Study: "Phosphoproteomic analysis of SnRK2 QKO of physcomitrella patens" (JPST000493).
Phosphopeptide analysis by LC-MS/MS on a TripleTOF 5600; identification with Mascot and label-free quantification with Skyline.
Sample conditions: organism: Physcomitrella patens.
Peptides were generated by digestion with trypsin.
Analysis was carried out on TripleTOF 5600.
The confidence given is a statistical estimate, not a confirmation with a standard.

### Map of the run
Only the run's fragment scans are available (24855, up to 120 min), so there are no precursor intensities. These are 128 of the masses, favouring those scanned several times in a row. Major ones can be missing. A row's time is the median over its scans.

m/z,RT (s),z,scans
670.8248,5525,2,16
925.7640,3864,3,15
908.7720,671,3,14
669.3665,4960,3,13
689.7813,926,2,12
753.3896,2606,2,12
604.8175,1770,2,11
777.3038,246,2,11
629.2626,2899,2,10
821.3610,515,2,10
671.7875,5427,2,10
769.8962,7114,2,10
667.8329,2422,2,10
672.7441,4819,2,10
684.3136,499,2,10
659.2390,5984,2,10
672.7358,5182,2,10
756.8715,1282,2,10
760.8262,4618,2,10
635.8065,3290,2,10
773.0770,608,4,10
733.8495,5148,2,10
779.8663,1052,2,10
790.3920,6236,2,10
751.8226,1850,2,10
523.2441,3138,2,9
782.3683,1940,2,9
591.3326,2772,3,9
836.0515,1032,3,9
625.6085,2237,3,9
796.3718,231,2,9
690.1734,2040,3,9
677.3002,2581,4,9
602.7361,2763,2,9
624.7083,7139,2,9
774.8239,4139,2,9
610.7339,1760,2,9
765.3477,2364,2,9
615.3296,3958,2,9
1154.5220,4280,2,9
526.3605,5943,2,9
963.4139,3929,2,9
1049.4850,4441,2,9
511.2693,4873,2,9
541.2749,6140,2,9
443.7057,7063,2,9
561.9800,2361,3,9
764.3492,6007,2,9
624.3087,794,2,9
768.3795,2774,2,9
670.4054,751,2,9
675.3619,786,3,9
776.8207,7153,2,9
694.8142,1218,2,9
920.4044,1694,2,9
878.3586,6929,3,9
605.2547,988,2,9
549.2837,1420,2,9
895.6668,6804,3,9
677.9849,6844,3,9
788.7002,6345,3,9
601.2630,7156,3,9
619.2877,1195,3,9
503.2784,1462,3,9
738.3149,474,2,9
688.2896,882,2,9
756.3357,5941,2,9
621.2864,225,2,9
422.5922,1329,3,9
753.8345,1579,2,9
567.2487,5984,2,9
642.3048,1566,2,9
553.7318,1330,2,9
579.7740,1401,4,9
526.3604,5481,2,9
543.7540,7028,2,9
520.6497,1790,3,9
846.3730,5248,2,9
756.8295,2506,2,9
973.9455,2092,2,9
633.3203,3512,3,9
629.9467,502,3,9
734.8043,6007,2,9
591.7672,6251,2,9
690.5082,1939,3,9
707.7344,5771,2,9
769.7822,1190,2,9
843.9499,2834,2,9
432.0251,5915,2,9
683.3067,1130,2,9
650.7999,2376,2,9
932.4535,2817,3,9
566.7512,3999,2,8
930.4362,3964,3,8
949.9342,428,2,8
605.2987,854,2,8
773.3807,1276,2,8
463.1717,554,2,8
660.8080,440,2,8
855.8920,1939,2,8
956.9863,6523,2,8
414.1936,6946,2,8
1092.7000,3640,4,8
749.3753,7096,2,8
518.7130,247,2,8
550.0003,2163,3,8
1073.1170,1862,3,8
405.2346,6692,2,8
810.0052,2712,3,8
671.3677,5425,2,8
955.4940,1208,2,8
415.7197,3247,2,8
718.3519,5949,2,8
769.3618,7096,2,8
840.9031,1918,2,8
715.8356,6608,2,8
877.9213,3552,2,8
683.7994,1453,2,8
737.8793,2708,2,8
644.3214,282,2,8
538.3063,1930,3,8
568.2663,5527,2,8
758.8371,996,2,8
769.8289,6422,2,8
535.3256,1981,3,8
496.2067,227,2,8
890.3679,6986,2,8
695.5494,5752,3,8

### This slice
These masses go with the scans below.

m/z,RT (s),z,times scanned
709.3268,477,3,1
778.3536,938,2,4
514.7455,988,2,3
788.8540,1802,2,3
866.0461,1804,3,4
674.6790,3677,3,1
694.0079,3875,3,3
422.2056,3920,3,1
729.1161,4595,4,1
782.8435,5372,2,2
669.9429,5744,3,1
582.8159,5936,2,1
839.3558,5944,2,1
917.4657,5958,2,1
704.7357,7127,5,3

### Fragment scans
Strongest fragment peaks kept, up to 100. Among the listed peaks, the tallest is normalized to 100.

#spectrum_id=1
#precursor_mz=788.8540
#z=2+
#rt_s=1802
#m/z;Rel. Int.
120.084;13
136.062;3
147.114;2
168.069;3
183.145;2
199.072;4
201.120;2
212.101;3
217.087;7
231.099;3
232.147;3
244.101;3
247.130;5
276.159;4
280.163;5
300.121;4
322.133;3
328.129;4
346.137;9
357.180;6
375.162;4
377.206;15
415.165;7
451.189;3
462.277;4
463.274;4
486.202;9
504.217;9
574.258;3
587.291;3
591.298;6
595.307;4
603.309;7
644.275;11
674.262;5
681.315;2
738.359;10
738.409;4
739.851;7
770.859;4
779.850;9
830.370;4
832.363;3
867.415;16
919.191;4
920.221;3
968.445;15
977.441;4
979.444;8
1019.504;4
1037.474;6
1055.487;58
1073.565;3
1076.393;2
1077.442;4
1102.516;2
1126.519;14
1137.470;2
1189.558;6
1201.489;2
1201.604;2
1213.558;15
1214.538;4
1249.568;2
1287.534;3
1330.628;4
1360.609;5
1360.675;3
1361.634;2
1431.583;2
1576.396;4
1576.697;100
Annotation: 147.114: y1 +K | 276.159: y2 +E | 377.206: y3 +T | 591.298: y5 +DV | 738.359: y6 +F | 867.415: y7 +E | 968.445: y8 +T | 1055.487: y9 +S | 1126.519: y10 +A | 1213.558: y11 +S | 1360.609: y12 +F | 451.189: b4 | 1037.474: y9-H2O | 199.072: b2-H2O | 346.137: b3-H2O | 504.217: b5-H2O | 779.850: parent-H2O++ | 1576.697: parent | 231.099: int(TE) | 120.084: imm F
Peptide candidates:
1) ESFSASTEFDVTEK	99%

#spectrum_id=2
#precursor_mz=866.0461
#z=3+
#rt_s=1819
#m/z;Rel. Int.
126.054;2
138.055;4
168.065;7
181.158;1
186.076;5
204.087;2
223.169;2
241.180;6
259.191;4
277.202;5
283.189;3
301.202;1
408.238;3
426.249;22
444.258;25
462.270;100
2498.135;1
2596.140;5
Annotation: 204.087: y3-H2O++
Peptide candidates:
1) RVDNGETISDTEGEFEHSAPT[Phospho]PK	30%
2) RVDNGETISDTEGEFEHS[Phospho]APTPK	15%
3) RVDNGETIS[Phospho]DTEGEFEHSAPTPK	5%
These differ only in where the modification sits.

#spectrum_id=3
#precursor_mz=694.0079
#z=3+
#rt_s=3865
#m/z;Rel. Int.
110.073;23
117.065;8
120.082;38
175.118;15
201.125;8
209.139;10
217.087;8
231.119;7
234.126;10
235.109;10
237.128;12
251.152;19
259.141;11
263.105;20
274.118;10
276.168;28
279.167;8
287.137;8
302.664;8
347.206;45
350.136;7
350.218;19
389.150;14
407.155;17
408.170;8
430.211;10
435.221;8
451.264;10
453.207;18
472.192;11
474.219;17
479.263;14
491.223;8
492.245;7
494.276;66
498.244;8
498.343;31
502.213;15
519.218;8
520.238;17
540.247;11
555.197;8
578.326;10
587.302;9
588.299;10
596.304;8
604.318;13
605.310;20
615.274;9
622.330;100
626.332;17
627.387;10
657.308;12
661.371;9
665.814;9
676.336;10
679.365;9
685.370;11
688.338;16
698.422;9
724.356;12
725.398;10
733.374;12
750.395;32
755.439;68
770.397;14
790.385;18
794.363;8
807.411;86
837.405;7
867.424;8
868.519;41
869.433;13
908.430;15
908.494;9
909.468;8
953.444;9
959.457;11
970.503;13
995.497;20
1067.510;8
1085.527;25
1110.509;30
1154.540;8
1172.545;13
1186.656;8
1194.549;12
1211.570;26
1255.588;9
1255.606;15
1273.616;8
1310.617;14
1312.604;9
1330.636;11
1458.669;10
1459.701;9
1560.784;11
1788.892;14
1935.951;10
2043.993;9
Annotation: 175.118: y1 +R | 276.168: y2 +T | 347.206: y3 +A | 494.276: y4 +F | 622.330: y5 +Q | 750.395: y6 +Q | 807.411: y7 +G | 995.497: y9 +ST | 498.244: y9++ | 1110.509: y10 +D | 1211.570: y11 +T | 1310.617: y12 +V | 724.356: y13++ +H | 1560.784: y14 +I | 1788.892: y16 +DI | 1935.951: y17 +F | 407.155: b4 | 520.238: b5 +I | 770.397: b7 +IH | 435.221: b8++ +V | 970.503: b9 +T | 1085.527: b10 +D | 1172.545: b11 +S | 1273.616: b12 +T | 1330.636: b13 +G | 665.814: b13++ | 1458.669: b14 +Q | 867.424: b16++ +QF | 953.444: b18++ +AT | 259.141: y2-NH3 | 604.318: y5-H2O | 605.310: y5-NH3 | 302.664: y5-H2O++ | 733.374: y6-NH3 | 790.385: y7-NH3 | 1194.549: y11-NH3 | 274.118: b3-H2O | 389.150: b4-H2O | 1067.510: b10-H2O | 1154.540: b11-H2O | 1255.588: b12-H2O | 1312.604: b13-H2O | 117.065: a2 | 492.245: a5 | 688.338: parent-NH3+++ | 201.125: int(VT) | 235.109: int(SF) | 251.152: int(IH) | 263.105: int(FD) | 287.137: int(TGQ) | 350.136: int(SFD) | 350.218: int(IHV) | 451.264: int(IHVT) | 453.207: int(HVTD) | 479.263: int(DIIH) | 110.073: imm H | 120.082: imm F
Peptide candidates:
1) GSFDIIHVTDSTGQQFATR	99%

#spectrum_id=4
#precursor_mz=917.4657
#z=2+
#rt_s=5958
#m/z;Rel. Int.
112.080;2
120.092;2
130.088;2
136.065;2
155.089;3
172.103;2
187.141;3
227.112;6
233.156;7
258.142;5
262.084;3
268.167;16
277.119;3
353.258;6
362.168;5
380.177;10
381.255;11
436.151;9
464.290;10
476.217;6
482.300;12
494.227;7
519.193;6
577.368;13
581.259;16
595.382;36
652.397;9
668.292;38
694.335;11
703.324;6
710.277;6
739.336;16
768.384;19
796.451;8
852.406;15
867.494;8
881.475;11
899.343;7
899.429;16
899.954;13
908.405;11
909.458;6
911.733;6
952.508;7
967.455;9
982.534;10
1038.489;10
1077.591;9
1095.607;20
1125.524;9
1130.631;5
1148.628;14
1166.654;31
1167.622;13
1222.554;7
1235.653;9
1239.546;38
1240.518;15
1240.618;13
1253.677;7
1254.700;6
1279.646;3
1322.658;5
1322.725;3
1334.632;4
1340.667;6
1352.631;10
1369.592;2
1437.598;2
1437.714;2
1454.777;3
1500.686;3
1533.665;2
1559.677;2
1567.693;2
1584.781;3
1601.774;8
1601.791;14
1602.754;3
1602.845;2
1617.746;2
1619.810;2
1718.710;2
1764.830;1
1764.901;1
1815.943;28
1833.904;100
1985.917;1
Annotation: 494.227: y4 | 581.259: y5 +S | 668.292: y6 +S | 739.336: y7 +A | 852.406: y8 +L | 967.455: y9 +D | 1038.489: y10 +A | 1125.524: y11 +S | 1239.546: y13 +GG | 1352.631: y14 +I | 1619.810: y17 +PGL | 482.300: b5 | 595.382: b6 +I | 652.397: b7 +G | 796.451: b9 +GS | 867.494: b10 +A | 982.534: b11 +D | 1095.607: b12 +L | 1166.654: b13 +A | 1253.677: b14 +S | 1454.777: b16 +SN | 1601.791: b17 +M[Oxidation] | 362.168: y3-H2O | 476.217: y4-H2O | 1334.632: y14-H2O | 1602.754: y17-NH3 | 464.290: b5-H2O | 577.368: b6-H2O | 1077.591: b12-H2O | 1148.628: b13-H2O | 1235.653: b14-H2O | 1437.714: b16-NH3 | 1584.781: b17-NH3 | 187.141: a2 | 262.084: int(NM[Oxidation]) | 268.167: int(LPG) | 436.151: int(SSNM[Oxidation])
Peptide candidates:
1) TLPGLIGGSADLASSNM[Oxidation]TL	99%

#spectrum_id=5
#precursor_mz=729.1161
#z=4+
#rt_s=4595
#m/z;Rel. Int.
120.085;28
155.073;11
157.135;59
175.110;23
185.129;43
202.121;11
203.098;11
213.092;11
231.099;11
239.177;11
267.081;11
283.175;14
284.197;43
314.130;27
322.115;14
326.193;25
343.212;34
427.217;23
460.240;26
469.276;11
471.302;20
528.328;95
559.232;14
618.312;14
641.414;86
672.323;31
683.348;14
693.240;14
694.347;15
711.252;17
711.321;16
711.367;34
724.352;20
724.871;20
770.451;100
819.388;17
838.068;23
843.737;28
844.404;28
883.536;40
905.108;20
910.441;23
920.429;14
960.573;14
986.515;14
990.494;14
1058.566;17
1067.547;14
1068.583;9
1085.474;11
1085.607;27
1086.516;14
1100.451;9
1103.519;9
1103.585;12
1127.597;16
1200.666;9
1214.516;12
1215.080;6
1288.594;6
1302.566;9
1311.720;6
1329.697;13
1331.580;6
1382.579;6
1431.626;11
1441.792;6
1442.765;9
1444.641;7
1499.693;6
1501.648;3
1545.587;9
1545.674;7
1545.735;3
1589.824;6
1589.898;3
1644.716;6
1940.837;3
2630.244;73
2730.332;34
Annotation: 343.212: y3 +PAR | 471.302: y4 +K | 528.328: y5 +G | 641.414: y6 +I | 770.451: y7 +E | 883.536: y8 +L | 1085.607: y9 +W[Oxidation] | 1441.792: y12 +IEN | 843.737: y22+++ | 2630.244: y23 +T | 910.441: y24+++ +V | 185.129: b2 +AL | 284.197: b3 +V | 1068.583: y9-NH3 | 157.135: a2 | 724.871: parent-NH3++++ | 231.099: int(TE) | 283.175: int(GKP)
Peptide candidates:
1) ALVTTEEGQGSHDFIENW[Oxidation]LEIGKPAR	40%

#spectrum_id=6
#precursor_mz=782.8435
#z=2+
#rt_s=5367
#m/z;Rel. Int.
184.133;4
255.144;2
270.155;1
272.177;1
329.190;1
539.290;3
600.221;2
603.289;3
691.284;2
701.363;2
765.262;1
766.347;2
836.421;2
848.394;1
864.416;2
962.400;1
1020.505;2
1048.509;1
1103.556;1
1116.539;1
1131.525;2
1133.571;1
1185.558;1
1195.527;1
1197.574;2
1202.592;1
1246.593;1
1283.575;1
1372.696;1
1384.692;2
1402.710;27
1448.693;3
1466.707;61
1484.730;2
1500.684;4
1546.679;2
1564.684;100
Annotation: 272.177: y2 +PR | 603.289: y5 +PSM[Oxidation] | 766.347: y6 +Y | 1197.574: y10 | 962.400: b8 | 255.144: y2-NH3 | 1133.571: y10-CH4SO | 701.363: b7-H3PO4 | 864.416: b8-H3PO4 | 1048.509: b10-H3PO4 | 1195.527: b11-H3PO4 | 1564.684: parent
Peptide candidates:
1) S[Phospho]LSSSTRYPSM[Oxidation]PR	65%
2) SLS[Phospho]SSTRYPSM[Oxidation]PR	20%
These differ only in where the modification sits.

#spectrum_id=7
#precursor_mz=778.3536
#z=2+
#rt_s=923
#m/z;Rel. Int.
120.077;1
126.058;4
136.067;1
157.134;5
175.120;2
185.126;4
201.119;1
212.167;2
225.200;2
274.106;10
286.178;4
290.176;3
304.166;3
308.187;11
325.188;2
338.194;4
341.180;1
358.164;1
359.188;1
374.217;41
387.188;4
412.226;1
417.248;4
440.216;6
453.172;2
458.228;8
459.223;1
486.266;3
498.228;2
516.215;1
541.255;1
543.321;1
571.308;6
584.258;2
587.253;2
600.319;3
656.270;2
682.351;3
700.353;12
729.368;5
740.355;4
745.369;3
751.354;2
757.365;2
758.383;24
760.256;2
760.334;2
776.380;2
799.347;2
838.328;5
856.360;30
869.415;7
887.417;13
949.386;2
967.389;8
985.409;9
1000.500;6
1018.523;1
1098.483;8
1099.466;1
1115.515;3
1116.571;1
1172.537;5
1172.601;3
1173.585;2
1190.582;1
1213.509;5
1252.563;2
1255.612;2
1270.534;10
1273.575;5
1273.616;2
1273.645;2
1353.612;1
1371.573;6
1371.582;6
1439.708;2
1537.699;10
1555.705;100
Annotation: 175.120: y1 +R | 304.166: y2 +E | 417.248: y3 +L | 799.347: y6 +TNS[Phospho] | 856.360: y7 +G | 985.409: y8 +E | 1098.483: y9 +L | 1213.509: y10 +D | 1270.534: y11 +G | 1371.582: y12 +T | 185.126: b2 +AL | 286.178: b3 +T | 458.228: b5 +GD | 571.308: b6 +L | 700.353: b7 +E | 757.365: b8 +G | 1252.563: b12 | 486.266: y4-H3PO4 | 600.319: y5-H3PO4 | 758.383: y7-H3PO4 | 887.417: y8-H3PO4 | 967.389: y8-H2O | 1000.500: y9-H3PO4 | 1115.515: y10-H3PO4 | 1172.537: y11-H3PO4 | 1273.616: y12-H3PO4 | 325.188: b4-H2O | 440.216: b5-H2O | 682.351: b7-H2O | 157.134: a2 | 729.368: parent-H3PO4++ | 1555.705: parent | 274.106: int(TGD) | 358.164: int(DLE) | 387.188: int(LTGD)
Peptide candidates:
1) ALTGDLEGTNS[Phospho]LER	95%

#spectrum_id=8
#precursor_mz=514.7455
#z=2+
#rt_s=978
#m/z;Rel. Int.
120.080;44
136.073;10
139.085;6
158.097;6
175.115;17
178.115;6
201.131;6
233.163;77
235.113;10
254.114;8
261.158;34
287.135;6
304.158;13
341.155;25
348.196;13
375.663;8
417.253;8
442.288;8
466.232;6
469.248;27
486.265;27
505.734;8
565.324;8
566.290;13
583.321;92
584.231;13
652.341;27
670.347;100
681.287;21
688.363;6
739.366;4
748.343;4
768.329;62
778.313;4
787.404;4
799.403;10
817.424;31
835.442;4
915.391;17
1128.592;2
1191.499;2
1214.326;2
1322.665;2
Annotation: 304.158: y2 +ER | 417.253: y3 +L | 681.287: y5 +PS[Phospho] | 341.155: y5++ | 768.329: y6 +S | 915.391: y7 +F | 261.158: b2 +LF | 348.196: b3 +S | 287.135: y2-NH3 | 486.265: y4-H3PO4 | 583.321: y5-H3PO4 | 670.347: y6-H3PO4 | 375.663: y6-H2O++ | 817.424: y7-H3PO4 | 233.163: a2 | 505.734: parent-H2O++ | 120.080: imm F
Peptide candidates:
1) LFSPS[Phospho]LER	99%

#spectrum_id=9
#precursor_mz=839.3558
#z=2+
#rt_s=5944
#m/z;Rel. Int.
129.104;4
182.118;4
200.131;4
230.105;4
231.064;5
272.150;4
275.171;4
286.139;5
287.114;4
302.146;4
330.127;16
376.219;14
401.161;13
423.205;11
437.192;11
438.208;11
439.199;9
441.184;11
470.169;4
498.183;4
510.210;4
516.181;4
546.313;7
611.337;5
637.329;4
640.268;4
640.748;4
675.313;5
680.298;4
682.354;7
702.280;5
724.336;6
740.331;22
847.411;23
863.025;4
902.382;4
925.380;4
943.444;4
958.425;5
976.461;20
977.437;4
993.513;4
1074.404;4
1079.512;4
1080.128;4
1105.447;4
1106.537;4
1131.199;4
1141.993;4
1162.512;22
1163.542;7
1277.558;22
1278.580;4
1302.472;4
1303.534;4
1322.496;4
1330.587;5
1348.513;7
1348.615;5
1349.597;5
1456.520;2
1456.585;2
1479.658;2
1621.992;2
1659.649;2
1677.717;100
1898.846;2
Annotation: 275.171: y3 +AGK | 376.219: y4 +T | 847.411: y9 | 976.461: y10 +E | 1162.512: y12 +GE | 1277.558: y13 +D | 724.336: y15++ +VA | 231.064: b2 +DD | 330.127: b3 +V | 401.161: b4 +A | 1302.472: b13 | 1330.587: y14-H2O | 498.183: b5-H2O | 1456.585: b15-H2O | 286.139: int(DVA)
Peptide candidates:
1) DDVADGEEGEDGLTAGK	99%

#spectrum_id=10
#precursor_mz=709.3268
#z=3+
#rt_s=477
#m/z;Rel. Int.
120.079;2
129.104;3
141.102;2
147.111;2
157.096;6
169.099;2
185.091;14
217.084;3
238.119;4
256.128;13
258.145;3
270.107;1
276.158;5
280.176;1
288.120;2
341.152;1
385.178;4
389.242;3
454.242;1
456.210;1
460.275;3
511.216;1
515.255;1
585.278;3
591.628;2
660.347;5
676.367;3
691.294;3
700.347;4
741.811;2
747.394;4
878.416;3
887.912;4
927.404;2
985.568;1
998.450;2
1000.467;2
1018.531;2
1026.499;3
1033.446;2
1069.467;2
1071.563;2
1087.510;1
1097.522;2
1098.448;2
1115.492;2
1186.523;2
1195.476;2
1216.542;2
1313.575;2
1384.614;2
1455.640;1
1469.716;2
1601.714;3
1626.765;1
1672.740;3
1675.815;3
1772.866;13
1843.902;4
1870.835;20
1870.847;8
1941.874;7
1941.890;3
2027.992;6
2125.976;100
Annotation: 147.111: y1 +K | 276.158: y2 +E | 389.242: y3 +L | 460.275: y4 +A | 747.394: y7 +ASE | 660.347: y12++ | 1601.714: y14 +DS[Phospho] | 1672.740: y15 +A | 1870.847: y17 +PT | 1941.874: y18 +A | 185.091: b2 +SP | 256.128: b3 +A | 129.104: y1-H2O | 258.145: y2-H2O | 1071.563: y10-H2O | 1675.815: y16-H3PO4 | 1772.866: y17-H3PO4 | 927.404: y17-NH3++ | 1843.902: y18-H3PO4 | 238.119: b3-H2O | 157.096: a2 | 2125.976: parent | 270.107: int(TAD-H2O) | 288.120: int(TAD)
Peptide candidates:
1) SPAPTADS[Phospho]TERSVASEALEK	50%
2) SPAPTADSTERS[Phospho]VASEALEK	30%
3) SPAPT[Phospho]ADSTERSVASEALEK	10%
These differ only in where the modification sits.

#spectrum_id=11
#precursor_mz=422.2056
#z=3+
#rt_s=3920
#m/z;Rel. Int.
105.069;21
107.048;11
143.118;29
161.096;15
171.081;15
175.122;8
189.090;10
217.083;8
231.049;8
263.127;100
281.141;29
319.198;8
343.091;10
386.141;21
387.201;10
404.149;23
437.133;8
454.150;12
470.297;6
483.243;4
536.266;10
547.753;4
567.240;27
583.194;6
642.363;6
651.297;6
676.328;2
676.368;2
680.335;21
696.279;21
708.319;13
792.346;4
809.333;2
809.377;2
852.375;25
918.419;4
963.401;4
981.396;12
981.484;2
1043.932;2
Annotation: 175.122: y1 +R | 583.194: y2 +C[Glutathione] | 696.279: y3 +I | 809.377: y4 +I | 981.396: y6 +GD | 547.753: y7++ +I | 792.346: y4-NH3 | 963.401: y6-H2O | 143.118: a2
Peptide candidates:
1) GLIGDIIC[Glutathione]R	75%

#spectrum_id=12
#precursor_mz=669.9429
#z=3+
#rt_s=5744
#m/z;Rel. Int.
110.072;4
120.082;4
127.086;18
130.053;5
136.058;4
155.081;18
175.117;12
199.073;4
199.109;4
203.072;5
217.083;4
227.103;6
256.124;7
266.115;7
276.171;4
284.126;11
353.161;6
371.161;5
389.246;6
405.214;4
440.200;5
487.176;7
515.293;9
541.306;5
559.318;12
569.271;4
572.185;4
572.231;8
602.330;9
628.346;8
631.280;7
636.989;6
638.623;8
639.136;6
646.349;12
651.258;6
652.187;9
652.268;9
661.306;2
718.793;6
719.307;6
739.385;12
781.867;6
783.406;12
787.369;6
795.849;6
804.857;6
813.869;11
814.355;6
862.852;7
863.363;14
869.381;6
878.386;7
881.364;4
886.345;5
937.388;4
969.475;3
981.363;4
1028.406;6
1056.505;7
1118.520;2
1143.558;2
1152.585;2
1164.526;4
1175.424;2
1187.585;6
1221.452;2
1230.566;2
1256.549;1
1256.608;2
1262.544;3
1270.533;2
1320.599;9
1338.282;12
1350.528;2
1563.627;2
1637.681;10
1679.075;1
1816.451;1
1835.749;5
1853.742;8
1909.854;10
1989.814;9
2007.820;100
Annotation: 175.117: y1 +R | 276.171: y2 +T | 389.246: y3 +L | 1028.406: y8 | 1262.544: y10 +SF | 718.793: y12++ +SS | 1637.681: y14 +SN | 862.852: y15++ +S | 1853.742: y16 +E | 155.081: b2 +GP | 284.126: b3 +E | 371.161: b4 +S | 572.231: b6 +SN | 559.318: y5-H3PO4 | 646.349: y6-H3PO4 | 783.406: y7-H3PO4 | 863.363: y7-H2O | 1164.526: y10-H3PO4 | 813.869: y15-H3PO4++ | 1835.749: y16-H2O | 878.386: y16-H3PO4++ | 266.115: b3-H2O | 127.086: a2 | 2007.820: parent | 110.072: imm H | 120.082: imm F
Peptide candidates:
1) GPESSNSSSFM[Oxidation]HSTS[Phospho]LTR	60%
2) GPESSNSSSFM[Oxidation]HST[Phospho]SLTR	35%
These differ only in where the modification sits.

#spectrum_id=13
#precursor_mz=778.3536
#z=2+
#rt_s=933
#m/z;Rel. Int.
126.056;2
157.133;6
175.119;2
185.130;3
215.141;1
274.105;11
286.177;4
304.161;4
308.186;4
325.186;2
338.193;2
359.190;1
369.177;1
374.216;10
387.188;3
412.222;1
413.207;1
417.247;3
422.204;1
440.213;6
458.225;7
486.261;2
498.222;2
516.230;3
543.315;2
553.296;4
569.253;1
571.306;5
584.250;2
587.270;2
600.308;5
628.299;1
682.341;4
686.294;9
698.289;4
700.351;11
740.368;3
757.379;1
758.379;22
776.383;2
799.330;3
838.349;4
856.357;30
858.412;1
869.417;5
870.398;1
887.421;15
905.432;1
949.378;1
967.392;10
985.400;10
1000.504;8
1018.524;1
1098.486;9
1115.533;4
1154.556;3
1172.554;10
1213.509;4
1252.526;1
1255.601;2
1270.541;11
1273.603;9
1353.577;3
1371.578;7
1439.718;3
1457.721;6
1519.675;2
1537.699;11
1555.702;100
The same precursor as scan 7 and at about the same time. The peaks in common include that scan's y3, y6, y7, y8, y9, y10, y11 and y12.
Annotation: 175.119: y1 +R | 304.161: y2 +E | 417.247: y3 +L | 584.250: y4 +S[Phospho] | 698.289: y5 +N | 799.330: y6 +T | 856.357: y7 +G | 985.400: y8 +E | 1098.486: y9 +L | 1213.509: y10 +D | 1270.541: y11 +G | 1371.578: y12 +T | 686.294: y12++ | 185.130: b2 +AL | 286.177: b3 +T | 458.225: b5 +GD | 571.306: b6 +L | 700.351: b7 +E | 757.379: b8 +G | 858.412: b9 +T | 1252.526: b12 +NS[Phospho]L | 486.261: y4-H3PO4 | 600.308: y5-H3PO4 | 758.379: y7-H3PO4 | 838.349: y7-H2O | 887.421: y8-H3PO4 | 967.392: y8-H2O | 1000.504: y9-H3PO4 | 1115.533: y10-H3PO4 | 1172.554: y11-H3PO4 | 1273.603: y12-H3PO4 | 1353.577: y12-H2O | 325.186: b4-H2O | 440.213: b5-H2O | 553.296: b6-H2O | 682.341: b7-H2O | 1154.556: b12-H3PO4 | 157.133: a2 | 543.315: a6 | 1555.702: parent | 215.141: int(LT) | 274.105: int(TGD) | 387.188: int(LTGD)
Peptide candidates:
1) ALTGDLEGTNS[Phospho]LER	99%

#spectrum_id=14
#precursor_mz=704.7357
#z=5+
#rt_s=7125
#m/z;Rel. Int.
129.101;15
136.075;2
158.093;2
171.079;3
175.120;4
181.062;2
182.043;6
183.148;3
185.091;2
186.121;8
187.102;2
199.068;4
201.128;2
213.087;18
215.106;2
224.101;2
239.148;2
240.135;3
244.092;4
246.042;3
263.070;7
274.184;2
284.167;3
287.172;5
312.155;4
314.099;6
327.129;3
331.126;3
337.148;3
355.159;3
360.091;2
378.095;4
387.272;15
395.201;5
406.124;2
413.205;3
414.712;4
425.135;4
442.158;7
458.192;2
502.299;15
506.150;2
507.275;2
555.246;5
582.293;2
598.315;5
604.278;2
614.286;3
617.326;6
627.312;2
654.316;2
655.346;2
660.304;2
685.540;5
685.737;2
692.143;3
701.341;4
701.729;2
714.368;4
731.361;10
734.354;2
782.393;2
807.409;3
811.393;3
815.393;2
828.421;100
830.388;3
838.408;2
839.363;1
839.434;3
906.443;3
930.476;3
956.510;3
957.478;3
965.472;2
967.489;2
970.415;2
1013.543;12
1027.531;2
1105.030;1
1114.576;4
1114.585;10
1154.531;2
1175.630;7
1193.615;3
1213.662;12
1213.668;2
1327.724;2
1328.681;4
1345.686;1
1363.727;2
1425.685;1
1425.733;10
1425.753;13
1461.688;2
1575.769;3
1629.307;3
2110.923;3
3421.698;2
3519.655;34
Annotation: 175.120: y1 +R | 274.184: y2 +V | 387.272: y3 +L | 502.299: y4 +D | 617.326: y5 +D | 731.361: y6 +N | 828.421: y7 +P | 414.712: y7++ | 956.510: y8 +K | 1013.543: y9 +G | 507.275: y9++ | 1114.585: y10 +T | 1213.662: y11 +V | 1328.681: y12 +D | 1425.733: y13 +P | 807.409: y15++ +ST | 1629.307: y29++ | 263.070: b2 +DM[Oxidation] | 378.095: b3 +D | 506.150: b4 +Q | 158.093: y1-NH3 | 811.393: y7-NH3 | 598.315: y11-H2O++ | 314.099: b3-CH4SO | 360.091: b3-H2O | 442.158: b4-CH4SO | 970.415: b9-H3PO4 | 1105.030: b20-H3PO4++ | 1154.531: b21-H3PO4++ | 701.341: parent-NH3^5 | 3519.655: parent | 185.091: int(PD-CO) | 213.087: int(PD) | 244.092: int(DQ) | 287.172: int(TGK) | 312.155: int(PDV) | 327.129: int(PND) | 413.205: int(TPDV)
Peptide candidates:
1) DM[Oxidation]DQKPLGS[Phospho]PKRENVDSTPDVTGKPNDDLVR	90%

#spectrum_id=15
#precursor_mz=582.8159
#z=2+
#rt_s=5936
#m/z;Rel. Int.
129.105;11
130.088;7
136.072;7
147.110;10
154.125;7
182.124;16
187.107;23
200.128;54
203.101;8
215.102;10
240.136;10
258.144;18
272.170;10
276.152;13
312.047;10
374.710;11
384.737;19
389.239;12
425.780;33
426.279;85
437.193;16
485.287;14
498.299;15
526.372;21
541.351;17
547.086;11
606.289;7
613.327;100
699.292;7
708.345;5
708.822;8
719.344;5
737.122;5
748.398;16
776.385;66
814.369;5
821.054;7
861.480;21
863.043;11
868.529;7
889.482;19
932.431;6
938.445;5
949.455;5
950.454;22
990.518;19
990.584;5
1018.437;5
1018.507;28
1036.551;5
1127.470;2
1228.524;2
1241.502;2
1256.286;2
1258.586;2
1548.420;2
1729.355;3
Annotation: 147.110: y1 +K | 276.152: y2 +E | 389.239: y3 +I | 938.445: y7 | 498.299: b4 | 613.327: b5 +D | 776.385: b6 +Y | 889.482: b7 +I | 1018.507: b8 +E | 130.088: y1-NH3 | 258.144: y2-H2O | 861.480: a7 | 990.518: a8 | 136.072: imm Y
Peptide candidates:
1) LLRDDYIEK	99%

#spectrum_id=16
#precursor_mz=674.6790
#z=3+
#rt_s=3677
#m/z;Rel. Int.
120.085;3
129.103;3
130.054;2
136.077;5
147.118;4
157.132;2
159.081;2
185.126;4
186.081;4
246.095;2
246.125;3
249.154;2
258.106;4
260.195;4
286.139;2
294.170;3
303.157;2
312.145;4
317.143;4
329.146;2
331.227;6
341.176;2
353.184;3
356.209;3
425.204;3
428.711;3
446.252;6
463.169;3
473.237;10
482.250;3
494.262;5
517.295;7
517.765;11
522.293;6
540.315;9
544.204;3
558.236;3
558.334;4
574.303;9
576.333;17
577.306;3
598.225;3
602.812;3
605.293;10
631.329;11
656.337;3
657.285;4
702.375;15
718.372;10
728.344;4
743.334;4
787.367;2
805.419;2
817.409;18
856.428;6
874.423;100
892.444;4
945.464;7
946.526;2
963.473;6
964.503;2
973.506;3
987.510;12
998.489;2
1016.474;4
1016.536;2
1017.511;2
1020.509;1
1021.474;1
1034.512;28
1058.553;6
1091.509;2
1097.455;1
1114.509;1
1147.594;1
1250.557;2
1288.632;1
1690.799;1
Annotation: no ion series assigned
Peptide candidates: no reliable match

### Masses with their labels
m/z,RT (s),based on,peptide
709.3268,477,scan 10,SPAPTADS[Phospho]TERSVASEALEK (site uncertain)
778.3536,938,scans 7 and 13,ALTGDLEGTNS[Phospho]LER
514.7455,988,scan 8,LFSPS[Phospho]LER
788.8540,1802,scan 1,ESFSASTEFDVTEK
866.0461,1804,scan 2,RVDNGETISDTEGEFEHSAPT[Phospho]PK (only a guess)
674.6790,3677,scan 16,unassigned
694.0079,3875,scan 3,GSFDIIHVTDSTGQQFATR
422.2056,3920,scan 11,GLIGDIIC[Glutathione]R (uncertain)
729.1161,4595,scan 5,ALVTTEEGQGSHDFIENW[Oxidation]LEIGKPAR (only a guess)
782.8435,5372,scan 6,S[Phospho]LSSSTRYPSM[Oxidation]PR (site uncertain)
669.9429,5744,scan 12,GPESSNSSSFM[Oxidation]HSTS[Phospho]LTR (site uncertain)
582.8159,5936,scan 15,LLRDDYIEK
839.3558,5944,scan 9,DDVADGEEGEDGLTAGK
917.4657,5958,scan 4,TLPGLIGGSADLASSNM[Oxidation]TL
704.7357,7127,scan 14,DM[Oxidation]DQKPLGS[Phospho]PKRENVDSTPDVTGKPNDDLVR